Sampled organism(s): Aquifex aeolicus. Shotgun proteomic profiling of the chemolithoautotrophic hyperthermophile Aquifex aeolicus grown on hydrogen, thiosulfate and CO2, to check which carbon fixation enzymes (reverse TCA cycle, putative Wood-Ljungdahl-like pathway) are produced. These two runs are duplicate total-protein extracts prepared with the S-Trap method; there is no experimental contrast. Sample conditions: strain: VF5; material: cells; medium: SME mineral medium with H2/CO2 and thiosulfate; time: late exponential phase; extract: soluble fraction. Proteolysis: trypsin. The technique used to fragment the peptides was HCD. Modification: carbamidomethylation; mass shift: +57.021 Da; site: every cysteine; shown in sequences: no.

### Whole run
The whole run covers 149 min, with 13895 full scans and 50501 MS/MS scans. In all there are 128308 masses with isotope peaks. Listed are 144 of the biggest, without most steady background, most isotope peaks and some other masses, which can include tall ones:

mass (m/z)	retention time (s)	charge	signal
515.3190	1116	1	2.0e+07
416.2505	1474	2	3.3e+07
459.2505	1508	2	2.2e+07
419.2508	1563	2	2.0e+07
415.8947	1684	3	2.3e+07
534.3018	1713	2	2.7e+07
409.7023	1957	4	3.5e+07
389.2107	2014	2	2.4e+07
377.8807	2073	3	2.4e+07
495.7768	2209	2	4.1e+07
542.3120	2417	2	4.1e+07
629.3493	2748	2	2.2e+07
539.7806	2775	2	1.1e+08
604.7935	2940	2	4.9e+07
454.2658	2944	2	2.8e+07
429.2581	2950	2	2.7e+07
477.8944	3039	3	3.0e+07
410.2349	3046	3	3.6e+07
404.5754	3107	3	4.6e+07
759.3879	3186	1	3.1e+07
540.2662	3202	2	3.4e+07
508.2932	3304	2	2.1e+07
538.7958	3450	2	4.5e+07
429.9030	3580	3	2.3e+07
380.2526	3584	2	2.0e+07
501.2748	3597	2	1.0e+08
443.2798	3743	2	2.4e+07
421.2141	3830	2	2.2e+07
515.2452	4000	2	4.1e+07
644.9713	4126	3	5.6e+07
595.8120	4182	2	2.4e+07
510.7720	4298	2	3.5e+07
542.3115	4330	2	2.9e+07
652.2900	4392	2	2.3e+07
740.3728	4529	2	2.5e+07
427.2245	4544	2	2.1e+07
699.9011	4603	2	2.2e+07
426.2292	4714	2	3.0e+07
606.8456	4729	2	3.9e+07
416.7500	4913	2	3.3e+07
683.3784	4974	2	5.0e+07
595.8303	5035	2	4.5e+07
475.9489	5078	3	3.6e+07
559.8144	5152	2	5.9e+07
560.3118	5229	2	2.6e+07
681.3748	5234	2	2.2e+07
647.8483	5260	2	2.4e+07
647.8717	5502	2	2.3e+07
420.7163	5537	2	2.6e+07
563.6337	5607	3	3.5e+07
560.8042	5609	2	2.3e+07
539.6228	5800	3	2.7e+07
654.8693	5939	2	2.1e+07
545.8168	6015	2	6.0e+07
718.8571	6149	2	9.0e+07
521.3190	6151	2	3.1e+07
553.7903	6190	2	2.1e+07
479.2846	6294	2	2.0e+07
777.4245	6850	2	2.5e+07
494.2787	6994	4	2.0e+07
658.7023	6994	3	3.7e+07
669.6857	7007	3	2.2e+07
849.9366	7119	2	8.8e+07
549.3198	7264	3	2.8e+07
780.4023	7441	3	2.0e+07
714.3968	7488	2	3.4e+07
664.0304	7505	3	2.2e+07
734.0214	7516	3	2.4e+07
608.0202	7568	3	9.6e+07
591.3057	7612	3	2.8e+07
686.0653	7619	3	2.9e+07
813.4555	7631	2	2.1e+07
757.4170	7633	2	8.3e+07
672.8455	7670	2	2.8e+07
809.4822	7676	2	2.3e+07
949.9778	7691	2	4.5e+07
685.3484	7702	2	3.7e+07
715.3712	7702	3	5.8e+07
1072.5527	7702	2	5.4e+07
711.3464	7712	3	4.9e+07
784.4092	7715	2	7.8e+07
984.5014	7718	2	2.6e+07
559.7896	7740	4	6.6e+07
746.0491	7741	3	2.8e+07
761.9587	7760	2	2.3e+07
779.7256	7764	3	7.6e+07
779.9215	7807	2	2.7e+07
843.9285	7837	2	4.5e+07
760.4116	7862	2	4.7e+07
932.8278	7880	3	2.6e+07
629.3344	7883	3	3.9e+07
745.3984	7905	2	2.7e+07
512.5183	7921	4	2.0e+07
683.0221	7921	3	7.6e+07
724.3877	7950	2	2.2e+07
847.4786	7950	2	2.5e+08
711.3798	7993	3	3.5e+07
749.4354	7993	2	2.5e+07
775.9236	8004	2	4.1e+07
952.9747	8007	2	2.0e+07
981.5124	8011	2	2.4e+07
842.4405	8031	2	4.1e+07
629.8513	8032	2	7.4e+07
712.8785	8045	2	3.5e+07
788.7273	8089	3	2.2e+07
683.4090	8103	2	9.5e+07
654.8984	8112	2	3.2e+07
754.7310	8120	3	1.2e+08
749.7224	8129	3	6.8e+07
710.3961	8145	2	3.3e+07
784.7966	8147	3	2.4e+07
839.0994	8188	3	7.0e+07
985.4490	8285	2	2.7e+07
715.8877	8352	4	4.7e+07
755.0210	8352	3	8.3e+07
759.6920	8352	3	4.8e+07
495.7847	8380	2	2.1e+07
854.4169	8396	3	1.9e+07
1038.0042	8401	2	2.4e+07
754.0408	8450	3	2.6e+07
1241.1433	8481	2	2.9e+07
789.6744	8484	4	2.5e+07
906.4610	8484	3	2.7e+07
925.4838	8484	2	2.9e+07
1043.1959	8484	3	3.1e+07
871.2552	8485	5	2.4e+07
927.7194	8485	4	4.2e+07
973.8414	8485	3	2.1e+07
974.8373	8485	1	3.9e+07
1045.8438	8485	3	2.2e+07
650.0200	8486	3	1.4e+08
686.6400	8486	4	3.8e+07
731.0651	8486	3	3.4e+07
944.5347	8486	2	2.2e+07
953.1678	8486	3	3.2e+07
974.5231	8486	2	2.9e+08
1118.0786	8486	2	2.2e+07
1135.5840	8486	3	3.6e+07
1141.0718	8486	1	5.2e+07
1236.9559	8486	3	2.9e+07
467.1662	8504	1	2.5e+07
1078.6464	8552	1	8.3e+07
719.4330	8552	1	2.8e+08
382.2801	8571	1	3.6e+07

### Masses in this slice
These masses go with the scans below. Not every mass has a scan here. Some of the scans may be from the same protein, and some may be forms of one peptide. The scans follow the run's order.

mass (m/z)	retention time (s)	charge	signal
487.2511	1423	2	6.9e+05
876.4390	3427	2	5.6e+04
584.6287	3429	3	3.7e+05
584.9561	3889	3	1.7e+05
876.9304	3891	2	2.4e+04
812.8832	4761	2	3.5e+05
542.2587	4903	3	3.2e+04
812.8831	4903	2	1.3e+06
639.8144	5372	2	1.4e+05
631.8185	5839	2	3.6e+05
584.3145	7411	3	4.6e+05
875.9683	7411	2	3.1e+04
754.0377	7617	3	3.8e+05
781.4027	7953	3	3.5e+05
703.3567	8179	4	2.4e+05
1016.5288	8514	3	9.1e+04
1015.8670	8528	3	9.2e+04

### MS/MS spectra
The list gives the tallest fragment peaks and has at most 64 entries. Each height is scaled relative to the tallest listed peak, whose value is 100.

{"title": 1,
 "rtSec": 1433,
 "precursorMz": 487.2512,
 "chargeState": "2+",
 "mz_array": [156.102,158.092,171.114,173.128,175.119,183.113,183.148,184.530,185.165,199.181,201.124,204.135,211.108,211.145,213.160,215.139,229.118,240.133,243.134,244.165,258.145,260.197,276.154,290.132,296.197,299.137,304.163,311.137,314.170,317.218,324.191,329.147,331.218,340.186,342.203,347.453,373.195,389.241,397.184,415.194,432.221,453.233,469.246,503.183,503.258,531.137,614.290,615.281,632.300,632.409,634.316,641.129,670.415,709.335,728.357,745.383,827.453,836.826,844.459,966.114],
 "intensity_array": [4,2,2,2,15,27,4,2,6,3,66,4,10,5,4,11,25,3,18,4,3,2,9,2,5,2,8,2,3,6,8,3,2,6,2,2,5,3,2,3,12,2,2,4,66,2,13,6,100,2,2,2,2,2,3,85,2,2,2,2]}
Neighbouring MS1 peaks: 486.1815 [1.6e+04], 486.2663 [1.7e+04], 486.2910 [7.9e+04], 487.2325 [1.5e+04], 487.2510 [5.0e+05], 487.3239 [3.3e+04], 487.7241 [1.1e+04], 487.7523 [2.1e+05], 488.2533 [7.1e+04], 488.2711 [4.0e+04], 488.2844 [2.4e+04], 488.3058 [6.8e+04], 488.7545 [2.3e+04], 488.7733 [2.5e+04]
Fragment assignments: 175.119 -> y_1; 304.163 -> y_2; 432.221 -> y_3; 503.258 -> y_4; 632.300 -> y_5; 745.383 -> y_6; 373.195 -> y_6^2; 844.459 -> y_7; 229.118 -> b_2; 342.203 -> b_3; 158.092 -> y_1-NH3; 415.194 -> y_3-NH3; 614.290 -> y_5-H2O; 728.357 -> y_6-NH3; 211.108 -> b_2-H2O; 324.191 -> b_3-H2O; 453.233 -> b_4-H2O; 201.124 -> a_2; 185.165 -> internal VI-CO; 213.160 -> internal VI; 215.139 -> internal IE-CO; 243.134 -> internal IE; 311.137 -> internal EAQ-H2O; 314.170 -> internal IEA; 329.147 -> internal EAQ
Suggested sequence: EVIEAQER 0.99
Protein: Polyribonucleotide nucleotidyltransferase (pnp, O66593)

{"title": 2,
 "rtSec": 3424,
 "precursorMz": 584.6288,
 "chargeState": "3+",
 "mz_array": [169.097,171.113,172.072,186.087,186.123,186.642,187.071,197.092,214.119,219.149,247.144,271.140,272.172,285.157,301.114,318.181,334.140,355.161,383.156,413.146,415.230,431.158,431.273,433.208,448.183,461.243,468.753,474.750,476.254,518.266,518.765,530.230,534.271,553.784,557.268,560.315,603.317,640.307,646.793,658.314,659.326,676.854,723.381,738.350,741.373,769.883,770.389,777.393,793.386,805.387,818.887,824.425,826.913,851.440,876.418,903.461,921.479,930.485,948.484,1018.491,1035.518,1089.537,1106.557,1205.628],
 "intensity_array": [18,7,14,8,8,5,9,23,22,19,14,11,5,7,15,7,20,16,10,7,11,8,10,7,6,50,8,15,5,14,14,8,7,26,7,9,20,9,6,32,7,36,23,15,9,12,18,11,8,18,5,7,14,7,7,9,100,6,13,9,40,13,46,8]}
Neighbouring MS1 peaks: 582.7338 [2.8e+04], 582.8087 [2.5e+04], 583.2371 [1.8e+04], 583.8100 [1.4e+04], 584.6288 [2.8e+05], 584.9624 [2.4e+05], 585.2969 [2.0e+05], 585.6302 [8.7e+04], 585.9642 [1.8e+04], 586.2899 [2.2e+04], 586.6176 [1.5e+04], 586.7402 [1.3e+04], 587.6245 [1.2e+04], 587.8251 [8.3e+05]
Fragment assignments: 431.273 -> y_3; 560.315 -> y_4; 723.381 -> y_5; 824.425 -> y_6; 921.479 -> y_7; 461.243 -> y_7^2; 1035.518 -> y_8; 518.266 -> y_8^2; 1106.557 -> y_9; 553.784 -> y_9^2; 1205.628 -> y_10; 603.317 -> y_10^2; 676.854 -> y_11^2; 741.373 -> y_12^2; 769.883 -> y_13^2; 214.119 -> b_2; 271.140 -> b_3; 903.461 -> y_7-H2O; 1018.491 -> y_8-NH3; 1089.537 -> y_9-NH3; 197.092 -> b_2-NH3; 383.156 -> b_4-NH3; 530.230 -> b_5-NH3; 186.123 -> a_2; 171.113 -> internal VA; 172.072 -> internal NG; 186.087 -> internal AN; 187.071 -> internal GE; 219.149 -> internal FV-CO; 247.144 -> internal FV; 285.157 -> internal VAN; 301.114 -> internal NGE; 318.181 -> internal FVA; 334.140 -> internal GEF; 433.208 -> internal GEFV; 448.183 -> internal NGEF; 518.765 -> y_8^2+i; 770.389 -> y_13^2+i
Suggested sequence: VNGEFVANPTYEQRK 0.99
Protein: Polyribonucleotide nucleotidyltransferase (pnp, O66593)

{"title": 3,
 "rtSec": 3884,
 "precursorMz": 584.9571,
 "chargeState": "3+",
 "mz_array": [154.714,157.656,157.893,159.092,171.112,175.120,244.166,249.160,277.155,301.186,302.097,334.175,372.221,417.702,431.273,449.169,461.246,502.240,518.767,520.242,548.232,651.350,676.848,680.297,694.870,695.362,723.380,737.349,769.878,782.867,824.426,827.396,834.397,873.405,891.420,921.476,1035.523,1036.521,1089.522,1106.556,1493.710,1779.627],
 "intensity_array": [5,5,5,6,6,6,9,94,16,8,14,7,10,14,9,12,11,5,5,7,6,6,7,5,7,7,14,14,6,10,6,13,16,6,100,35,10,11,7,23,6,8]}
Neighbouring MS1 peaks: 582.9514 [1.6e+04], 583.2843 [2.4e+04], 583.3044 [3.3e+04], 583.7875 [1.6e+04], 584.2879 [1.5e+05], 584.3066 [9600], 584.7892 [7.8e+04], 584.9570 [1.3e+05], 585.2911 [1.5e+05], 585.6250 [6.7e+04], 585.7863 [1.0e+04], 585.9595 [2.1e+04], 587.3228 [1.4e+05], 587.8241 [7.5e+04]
Compared with scan 2, the neutral mass is about 0.98 Da heavier. Shared peaks include scan 2's y_5, y_6, y_7, y_7^2, y_8, y_9, y_11^2 and y_13^2.
Fragment assignments: 431.273 -> y_3; 723.380 -> y_5; 824.426 -> y_6; 921.476 -> y_7; 461.246 -> y_7^2; 1035.523 -> y_8; 1106.556 -> y_9; 676.848 -> y_11^2; 769.878 -> y_13^2; 827.396 -> y_14^2; 548.232 -> b_5; 1089.522 -> y_9-NH3; 520.242 -> a_5; 302.097 -> internal N(+0.98)GE; 449.169 -> internal N(+0.98)GEF; 1036.521 -> y_8+i
Suggested sequence: VN(+0.98)GEFVANPTYEQRK 0.90
Protein: Polyribonucleotide nucleotidyltransferase (pnp, O66593)

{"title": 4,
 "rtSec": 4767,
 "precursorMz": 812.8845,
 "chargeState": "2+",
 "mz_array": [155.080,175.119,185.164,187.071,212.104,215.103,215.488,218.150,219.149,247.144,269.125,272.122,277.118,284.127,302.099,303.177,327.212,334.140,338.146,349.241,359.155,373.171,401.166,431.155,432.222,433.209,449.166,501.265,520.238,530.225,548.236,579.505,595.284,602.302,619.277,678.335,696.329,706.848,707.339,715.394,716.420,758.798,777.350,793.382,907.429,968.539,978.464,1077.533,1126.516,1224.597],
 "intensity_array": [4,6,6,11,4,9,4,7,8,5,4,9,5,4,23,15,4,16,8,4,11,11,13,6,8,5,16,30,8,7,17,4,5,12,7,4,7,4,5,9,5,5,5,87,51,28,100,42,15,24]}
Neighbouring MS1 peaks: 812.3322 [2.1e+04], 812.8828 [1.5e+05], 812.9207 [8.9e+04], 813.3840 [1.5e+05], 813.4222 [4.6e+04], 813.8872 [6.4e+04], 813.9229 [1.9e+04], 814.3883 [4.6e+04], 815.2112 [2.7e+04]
Relative to scan 3, this peptide measures about 128.10 Da lighter. The peaks in common include scan 3's b_5. Shifted by that mass: that scan's y_3 to 303.177 (y_2 here), y_5 to 595.284 (y_4 here), y_6 to 696.329 (y_5 here), y_7 to 793.382 (y_6 here), y_8 to 907.429 (y_7 here).
Fragment assignments: 175.119 -> y_1; 303.177 -> y_2; 432.222 -> y_3; 595.284 -> y_4; 696.329 -> y_5; 793.382 -> y_6; 907.429 -> y_7; 978.464 -> y_8; 1077.533 -> y_9; 1224.597 -> y_10; 215.103 -> b_2; 272.122 -> b_3; 401.166 -> b_4; 548.236 -> b_5; 530.225 -> b_5-H2O; 373.171 -> a_4; 520.238 -> a_5; 187.071 -> internal GE; 212.104 -> internal NP; 219.149 -> internal FV-CO; 247.144 -> internal FV; 277.118 -> internal EF; 302.099 -> internal N(+0.98)GE; 334.140 -> internal GEF; 433.209 -> internal GEFV; 449.166 -> internal N(+0.98)GEF
Suggested sequence: VN(+0.98)GEFVANPTYEQR 0.98
Protein: Polyribonucleotide nucleotidyltransferase (pnp, O66593)

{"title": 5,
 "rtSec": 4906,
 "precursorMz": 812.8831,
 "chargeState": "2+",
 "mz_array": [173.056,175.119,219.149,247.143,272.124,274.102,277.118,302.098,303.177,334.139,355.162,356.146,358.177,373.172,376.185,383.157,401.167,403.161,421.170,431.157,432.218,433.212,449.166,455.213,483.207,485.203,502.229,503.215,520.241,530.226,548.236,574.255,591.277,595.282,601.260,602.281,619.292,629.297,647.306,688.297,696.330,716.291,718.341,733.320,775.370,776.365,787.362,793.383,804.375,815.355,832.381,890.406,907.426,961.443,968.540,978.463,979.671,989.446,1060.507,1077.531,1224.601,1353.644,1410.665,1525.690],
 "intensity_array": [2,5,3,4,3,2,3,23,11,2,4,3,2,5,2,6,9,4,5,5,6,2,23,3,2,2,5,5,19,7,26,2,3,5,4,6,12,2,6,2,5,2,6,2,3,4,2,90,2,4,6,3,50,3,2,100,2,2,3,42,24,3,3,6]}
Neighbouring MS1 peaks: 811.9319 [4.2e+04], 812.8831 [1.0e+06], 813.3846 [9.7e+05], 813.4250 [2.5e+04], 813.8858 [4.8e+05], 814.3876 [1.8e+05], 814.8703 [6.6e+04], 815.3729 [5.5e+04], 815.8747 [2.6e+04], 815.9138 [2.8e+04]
Same precursor as scan 4, but 2 min later. The peaks in common include scan 4's y_3, y_4, y_5, y_6, y_7, y_8, y_9 and y_10.
Fragment assignments: 175.119 -> y_1; 303.177 -> y_2; 432.218 -> y_3; 595.282 -> y_4; 696.330 -> y_5; 793.383 -> y_6; 907.426 -> y_7; 978.463 -> y_8; 1077.531 -> y_9; 1224.601 -> y_10; 1353.644 -> y_11; 1410.665 -> y_12; 1525.690 -> y_13; 272.124 -> b_3; 401.167 -> b_4; 548.236 -> b_5; 647.306 -> b_6; 718.341 -> b_7; 832.381 -> b_8; 775.370 -> y_6-H2O; 890.406 -> y_7-NH3; 961.443 -> y_8-NH3; 1060.507 -> y_9-NH3; 383.157 -> b_4-H2O; 530.226 -> b_5-H2O; 629.297 -> b_6-H2O; 815.355 -> b_8-NH3; 373.172 -> a_4; 520.241 -> a_5; 804.375 -> prec-NH3^2; 173.056 -> internal N(+0.98)G; 219.149 -> internal FV-CO; 247.143 -> internal FV; 277.118 -> internal EF; 302.098 -> internal N(+0.98)GE; 334.139 -> internal GEF; 358.177 -> internal EFV-H2O; 376.185 -> internal EFV; 403.161 -> internal YEQ-H2O; 421.170 -> internal YEQ; 449.166 -> internal N(+0.98)GEF
Suggested sequence: VN(+0.98)GEFVANPTYEQR 0.99
Protein: Polyribonucleotide nucleotidyltransferase (pnp, O66593)

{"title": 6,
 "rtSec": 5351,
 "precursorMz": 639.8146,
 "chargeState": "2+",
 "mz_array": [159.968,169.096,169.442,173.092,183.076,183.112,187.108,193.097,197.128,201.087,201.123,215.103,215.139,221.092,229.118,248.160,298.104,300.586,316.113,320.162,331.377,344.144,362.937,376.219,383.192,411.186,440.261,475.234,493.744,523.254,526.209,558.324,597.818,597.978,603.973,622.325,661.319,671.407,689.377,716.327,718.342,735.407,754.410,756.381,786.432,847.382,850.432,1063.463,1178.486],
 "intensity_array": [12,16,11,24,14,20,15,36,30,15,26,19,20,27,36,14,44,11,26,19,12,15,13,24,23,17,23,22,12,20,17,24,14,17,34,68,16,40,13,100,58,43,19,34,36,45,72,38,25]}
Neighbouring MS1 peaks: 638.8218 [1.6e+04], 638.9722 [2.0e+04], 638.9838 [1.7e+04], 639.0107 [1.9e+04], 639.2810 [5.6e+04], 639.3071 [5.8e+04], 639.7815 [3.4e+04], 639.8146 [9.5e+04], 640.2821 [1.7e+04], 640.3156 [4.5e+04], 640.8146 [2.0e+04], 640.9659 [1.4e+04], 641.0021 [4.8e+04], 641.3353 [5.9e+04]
Fragment assignments: 248.160 -> y_2; 376.219 -> y_4; 523.254 -> y_5; 622.325 -> y_6; 735.407 -> y_7; 850.432 -> y_8; 201.087 -> b_2; 316.113 -> b_3; 756.381 -> b_7; 558.324 -> y_6-CH4SO; 671.407 -> y_7-CH4SO; 786.432 -> y_8-CH4SO; 183.076 -> b_2-H2O; 298.104 -> b_3-H2O; 411.186 -> b_4-H2O; 526.209 -> b_5-H2O; 173.092 -> a_2; 344.144 -> internal DLD
Suggested sequence: EADLDIVM(+15.99)AGTK 0.99
Protein: Polyribonucleotide nucleotidyltransferase (pnp, O66593)
Likely co-fragmented peptide: VDSEEGWWNR (2+, m/z 639.28): 215.103 -> b_2; 661.319 -> y_4; 718.342 -> y_5; 847.382 -> y_6; 1063.463 -> y_8; 1178.486 -> y_9

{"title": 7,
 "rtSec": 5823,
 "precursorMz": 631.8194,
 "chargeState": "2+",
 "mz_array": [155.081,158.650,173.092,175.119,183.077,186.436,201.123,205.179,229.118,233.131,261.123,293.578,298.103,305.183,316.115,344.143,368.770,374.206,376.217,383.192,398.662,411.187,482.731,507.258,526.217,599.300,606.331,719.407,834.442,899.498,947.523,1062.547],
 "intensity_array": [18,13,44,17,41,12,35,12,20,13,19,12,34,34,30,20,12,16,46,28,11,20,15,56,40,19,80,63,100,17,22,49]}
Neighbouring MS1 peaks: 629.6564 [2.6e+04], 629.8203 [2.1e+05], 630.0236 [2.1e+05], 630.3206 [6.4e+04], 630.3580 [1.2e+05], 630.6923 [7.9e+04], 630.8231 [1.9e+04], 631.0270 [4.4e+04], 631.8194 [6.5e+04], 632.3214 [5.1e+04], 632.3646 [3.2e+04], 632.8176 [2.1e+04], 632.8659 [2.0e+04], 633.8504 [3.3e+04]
Relative to scan 6, this peptide measures about 15.99 Da lighter. The peaks in common include scan 6's b_3 and y_4. Moved by the same mass: that scan's y_5 to 507.258, y_6 to 606.331, y_7 to 719.407, y_8 to 834.442.
Fragment assignments: 305.183 -> y_3; 376.217 -> y_4; 507.258 -> y_5; 606.331 -> y_6; 719.407 -> y_7; 834.442 -> y_8; 947.523 -> y_9; 1062.547 -> y_10; 316.115 -> b_3; 183.077 -> b_2-H2O; 298.103 -> b_3-H2O; 411.187 -> b_4-H2O; 526.217 -> b_5-H2O; 173.092 -> a_2; 201.123 -> internal DL-CO; 229.118 -> internal DL; 344.143 -> internal DLD
Suggested sequence: EADLDIVMAGTK 0.99
Protein: Polyribonucleotide nucleotidyltransferase (pnp, O66593)

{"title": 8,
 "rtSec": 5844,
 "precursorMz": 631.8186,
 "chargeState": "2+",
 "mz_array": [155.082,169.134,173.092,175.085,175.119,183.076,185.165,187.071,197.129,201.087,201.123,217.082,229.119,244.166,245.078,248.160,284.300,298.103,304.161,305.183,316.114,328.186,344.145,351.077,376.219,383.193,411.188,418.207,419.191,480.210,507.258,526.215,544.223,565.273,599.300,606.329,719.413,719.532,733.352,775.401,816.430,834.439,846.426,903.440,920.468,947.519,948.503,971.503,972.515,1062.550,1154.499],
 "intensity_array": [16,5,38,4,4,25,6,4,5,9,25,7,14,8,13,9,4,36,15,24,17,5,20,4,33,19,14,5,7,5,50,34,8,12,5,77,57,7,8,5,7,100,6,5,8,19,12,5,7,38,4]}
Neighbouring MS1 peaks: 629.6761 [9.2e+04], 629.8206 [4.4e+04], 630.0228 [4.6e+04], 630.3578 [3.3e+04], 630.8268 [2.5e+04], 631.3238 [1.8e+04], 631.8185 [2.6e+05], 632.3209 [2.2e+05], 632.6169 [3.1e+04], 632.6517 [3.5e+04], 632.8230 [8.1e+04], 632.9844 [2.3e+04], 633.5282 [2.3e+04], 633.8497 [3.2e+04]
Same precursor as scan 7 and at about the same time. Recurring here: that scan's y_3, y_4, y_5, y_6, y_7, y_8, y_9 and y_10.
Fragment assignments: 248.160 -> y_2; 305.183 -> y_3; 376.219 -> y_4; 507.258 -> y_5; 606.329 -> y_6; 719.413 -> y_7; 834.439 -> y_8; 947.519 -> y_9; 1062.550 -> y_10; 201.087 -> b_2; 316.114 -> b_3; 544.223 -> b_5; 816.430 -> y_8-H2O; 183.076 -> b_2-H2O; 298.103 -> b_3-H2O; 411.188 -> b_4-H2O; 526.215 -> b_5-H2O; 173.092 -> a_2; 187.071 -> internal AD; 201.123 -> internal DL-CO; 229.119 -> internal DL; 328.186 -> internal DIV; 344.145 -> internal DLD
Suggested sequence: EADLDIVMAGTK 0.99
Protein: Polyribonucleotide nucleotidyltransferase (pnp, O66593)

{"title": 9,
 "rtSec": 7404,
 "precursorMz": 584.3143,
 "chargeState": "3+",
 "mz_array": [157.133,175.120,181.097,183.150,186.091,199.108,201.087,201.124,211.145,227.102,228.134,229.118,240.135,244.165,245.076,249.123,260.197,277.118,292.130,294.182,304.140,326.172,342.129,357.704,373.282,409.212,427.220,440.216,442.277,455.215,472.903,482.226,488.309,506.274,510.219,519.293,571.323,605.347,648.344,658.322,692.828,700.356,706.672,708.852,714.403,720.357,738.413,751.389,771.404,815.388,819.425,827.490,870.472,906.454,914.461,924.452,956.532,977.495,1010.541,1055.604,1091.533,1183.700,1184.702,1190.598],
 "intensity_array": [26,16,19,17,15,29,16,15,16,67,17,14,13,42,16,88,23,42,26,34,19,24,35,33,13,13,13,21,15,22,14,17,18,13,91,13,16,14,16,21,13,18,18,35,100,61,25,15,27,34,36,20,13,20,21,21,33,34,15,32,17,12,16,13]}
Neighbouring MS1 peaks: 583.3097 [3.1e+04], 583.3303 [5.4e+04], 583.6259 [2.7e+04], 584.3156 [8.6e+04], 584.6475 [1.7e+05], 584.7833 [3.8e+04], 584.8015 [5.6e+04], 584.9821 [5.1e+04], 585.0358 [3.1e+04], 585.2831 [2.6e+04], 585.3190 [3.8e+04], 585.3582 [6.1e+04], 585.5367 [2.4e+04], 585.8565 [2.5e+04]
Fragment assignments: 260.197 -> y_2; 373.282 -> y_3; 488.309 -> y_4; 714.403 -> y_6; 357.704 -> y_6^2; 827.490 -> y_7; 956.532 -> y_8; 1055.604 -> y_9; 1183.700 -> y_10; 277.118 -> b_2; 924.452 -> b_7; 519.293 -> y_9-H2O^2; 249.123 -> a_2; 342.129 -> internal PED; 455.215 -> internal LPED; 1184.702 -> y_10+i
Suggested sequence: FEYQKVELPEDILK 0.99
Protein: Polyribonucleotide nucleotidyltransferase (pnp, O66593)

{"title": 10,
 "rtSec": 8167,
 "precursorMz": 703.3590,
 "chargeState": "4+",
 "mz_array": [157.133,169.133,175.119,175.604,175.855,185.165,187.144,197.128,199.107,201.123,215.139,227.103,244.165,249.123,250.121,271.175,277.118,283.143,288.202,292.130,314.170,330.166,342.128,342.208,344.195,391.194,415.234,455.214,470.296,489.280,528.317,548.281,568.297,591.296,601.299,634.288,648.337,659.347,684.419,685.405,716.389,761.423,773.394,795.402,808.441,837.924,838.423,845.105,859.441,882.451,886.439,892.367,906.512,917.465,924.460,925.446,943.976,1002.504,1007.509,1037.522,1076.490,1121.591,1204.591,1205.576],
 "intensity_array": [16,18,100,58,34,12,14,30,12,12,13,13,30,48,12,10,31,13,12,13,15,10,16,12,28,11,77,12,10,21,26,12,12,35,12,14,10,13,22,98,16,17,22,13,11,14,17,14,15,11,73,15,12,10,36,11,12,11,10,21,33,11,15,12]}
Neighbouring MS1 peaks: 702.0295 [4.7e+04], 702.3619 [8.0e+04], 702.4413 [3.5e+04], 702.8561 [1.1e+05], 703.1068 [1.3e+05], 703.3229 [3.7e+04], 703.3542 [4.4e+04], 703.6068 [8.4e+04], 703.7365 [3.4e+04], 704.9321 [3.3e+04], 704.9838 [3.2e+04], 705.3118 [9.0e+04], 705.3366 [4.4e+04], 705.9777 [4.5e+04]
Fragment assignments: 244.165 -> y_2; 634.288 -> y_5; 892.367 -> y_7; 1076.490 -> y_9; 1204.591 -> y_10; 659.347 -> y_11^2; 773.394 -> y_13^2; 837.924 -> y_14^2; 886.439 -> y_15^2; 591.296 -> y_15^3; 1007.509 -> y_17^2; 277.118 -> b_2; 795.402 -> b_6; 924.460 -> b_7; 1037.522 -> b_8; 249.123 -> a_2; 314.170 -> internal ALE; 342.128 -> internal PED; 455.214 -> internal LPED; 470.296 -> internal KVEL; 568.297 -> internal PEDIL; 838.423 -> y_14^2+i
Suggested sequence: FEYQKVELPEDILKALEEECTPK isolated at M+2 0.99
Protein: Polyribonucleotide nucleotidyltransferase (pnp, O66593)

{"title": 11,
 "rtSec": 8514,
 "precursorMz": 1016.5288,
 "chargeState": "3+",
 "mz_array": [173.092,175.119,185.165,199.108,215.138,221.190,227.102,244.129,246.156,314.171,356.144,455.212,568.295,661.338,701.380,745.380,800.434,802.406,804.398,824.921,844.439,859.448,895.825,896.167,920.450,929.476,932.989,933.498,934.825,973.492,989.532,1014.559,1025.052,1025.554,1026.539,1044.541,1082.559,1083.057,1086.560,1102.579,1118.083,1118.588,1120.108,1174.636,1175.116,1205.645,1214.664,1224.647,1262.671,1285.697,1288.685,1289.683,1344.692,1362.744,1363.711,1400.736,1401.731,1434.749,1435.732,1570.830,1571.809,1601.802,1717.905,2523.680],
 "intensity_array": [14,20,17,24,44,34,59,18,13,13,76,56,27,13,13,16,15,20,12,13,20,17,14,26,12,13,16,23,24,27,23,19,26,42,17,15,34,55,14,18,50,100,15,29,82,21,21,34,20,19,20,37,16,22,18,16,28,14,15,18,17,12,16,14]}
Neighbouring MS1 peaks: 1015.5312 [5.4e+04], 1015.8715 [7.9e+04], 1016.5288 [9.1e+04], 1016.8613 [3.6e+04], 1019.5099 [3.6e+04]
Fragment assignments: 175.119 -> y_1; 745.380 -> y_6; 844.439 -> y_7; 973.492 -> y_8; 1214.664 -> y_10; 1285.697 -> y_11; 1400.736 -> y_12; 1570.830 -> y_14; 1717.905 -> y_15; 859.448 -> y_15^2; 932.989 -> y_16^2; 989.532 -> y_17^2; 1025.052 -> y_18^2; 1082.559 -> y_19^2; 1118.083 -> y_20^2; 1174.636 -> y_21^2; 1288.685 -> y_23^2; 1401.731 -> y_25^2; 934.825 -> y_25^3; 1435.732 -> b_26^2; 1344.692 -> y_24-NH3^2; 1262.671 -> b_23-H2O^2; 215.138 -> a_2; 314.171 -> internal IEA; 356.144 -> internal PEE; 455.212 -> internal PEEV; 568.295 -> internal PEEVL; 933.498 -> y_16^2+i; 1025.554 -> y_18^2+i; 1083.057 -> y_19^2+i; 1118.588 -> y_20^2+i
Suggested sequence: EIPEEVLADALFFGLDAIKEVIEAQER isolated at M+3 0.90
Protein: Polyribonucleotide nucleotidyltransferase (pnp, O66593)

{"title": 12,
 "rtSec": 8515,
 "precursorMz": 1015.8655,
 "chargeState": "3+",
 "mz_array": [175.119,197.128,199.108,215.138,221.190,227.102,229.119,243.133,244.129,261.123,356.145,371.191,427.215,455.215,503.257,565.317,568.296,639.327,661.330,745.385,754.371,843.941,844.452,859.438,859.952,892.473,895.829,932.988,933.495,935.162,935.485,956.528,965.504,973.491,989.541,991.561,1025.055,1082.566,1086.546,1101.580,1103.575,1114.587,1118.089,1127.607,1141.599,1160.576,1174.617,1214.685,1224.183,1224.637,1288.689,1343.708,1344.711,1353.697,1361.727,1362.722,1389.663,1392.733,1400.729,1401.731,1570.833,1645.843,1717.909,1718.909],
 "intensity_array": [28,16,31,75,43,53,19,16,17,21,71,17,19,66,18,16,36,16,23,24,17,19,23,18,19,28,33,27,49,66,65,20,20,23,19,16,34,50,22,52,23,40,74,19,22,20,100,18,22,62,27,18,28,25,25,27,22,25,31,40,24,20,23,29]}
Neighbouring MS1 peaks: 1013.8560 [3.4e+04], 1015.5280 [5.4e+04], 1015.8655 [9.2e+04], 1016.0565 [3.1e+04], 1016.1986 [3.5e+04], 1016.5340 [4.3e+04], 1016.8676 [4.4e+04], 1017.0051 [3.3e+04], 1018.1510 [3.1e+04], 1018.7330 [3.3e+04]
Fragment assignments: 175.119 -> y_1; 503.257 -> y_4; 745.385 -> y_6; 844.452 -> y_7; 973.491 -> y_8; 1101.580 -> y_9; 1214.685 -> y_10; 1400.729 -> y_12; 1570.833 -> y_14; 1717.909 -> y_15; 932.988 -> y_16^2; 989.541 -> y_17^2; 1025.055 -> y_18^2; 1082.566 -> y_19^2; 1118.089 -> y_20^2; 1174.617 -> y_21^2; 1224.183 -> y_22^2; 1288.689 -> y_23^2; 1401.731 -> y_25^2; 243.133 -> b_2; 1344.711 -> y_24-NH3^2; 1392.733 -> y_25-H2O^2; 1141.599 -> b_21-H2O^2; 1362.722 -> b_25-NH3^2; 215.138 -> a_2; 199.108 -> internal PE-CO; 227.102 -> internal PE; 229.119 -> internal EV; 356.145 -> internal PEE; 371.191 -> internal LADA; 455.215 -> internal PEEV; 568.296 -> internal PEEVL; 933.495 -> y_16^2+i; 1718.909 -> y_15+i
Suggested sequence: EIPEEVLADALFFGLDAIKEVIEAQER isolated at M+1 0.99
Protein: Polyribonucleotide nucleotidyltransferase (pnp, O66593)

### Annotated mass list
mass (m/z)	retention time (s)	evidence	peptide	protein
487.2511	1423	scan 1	EVIEAQER	pnp
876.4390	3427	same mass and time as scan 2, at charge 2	VNGEFVANPTYEQRK	pnp
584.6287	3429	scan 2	VNGEFVANPTYEQRK	pnp
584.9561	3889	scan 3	VN(+0.98)GEFVANPTYEQRK	pnp
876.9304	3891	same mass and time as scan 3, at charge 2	VN(+0.98)GEFVANPTYEQRK	pnp
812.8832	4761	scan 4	VN(+0.98)GEFVANPTYEQR	pnp
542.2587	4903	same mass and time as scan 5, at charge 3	VN(+0.98)GEFVANPTYEQR	pnp
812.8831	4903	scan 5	VN(+0.98)GEFVANPTYEQR	pnp
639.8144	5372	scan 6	EADLDIVM(+15.99)AGTK	pnp
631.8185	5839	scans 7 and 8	EADLDIVMAGTK	pnp
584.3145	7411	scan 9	FEYQKVELPEDILK	pnp
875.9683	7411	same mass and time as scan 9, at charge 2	FEYQKVELPEDILK	pnp
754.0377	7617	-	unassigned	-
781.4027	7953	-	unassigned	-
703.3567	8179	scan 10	FEYQKVELPEDILKALEEECTPK isolated at M+2	pnp
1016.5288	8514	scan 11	EIPEEVLADALFFGLDAIKEVIEAQER isolated at M+3	pnp
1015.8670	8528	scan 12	EIPEEVLADALFFGLDAIKEVIEAQER isolated at M+1	pnp

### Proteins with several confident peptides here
- Scans 1, 2, 3, 4, 5, 6, 7, 8, 9, 10, 11 and 12: 7 peptides of Polyribonucleotide nucleotidyltransferase (pnp, O66593). These scans cover residues 157-183, 195-221 and 231-253 of its 775 residues.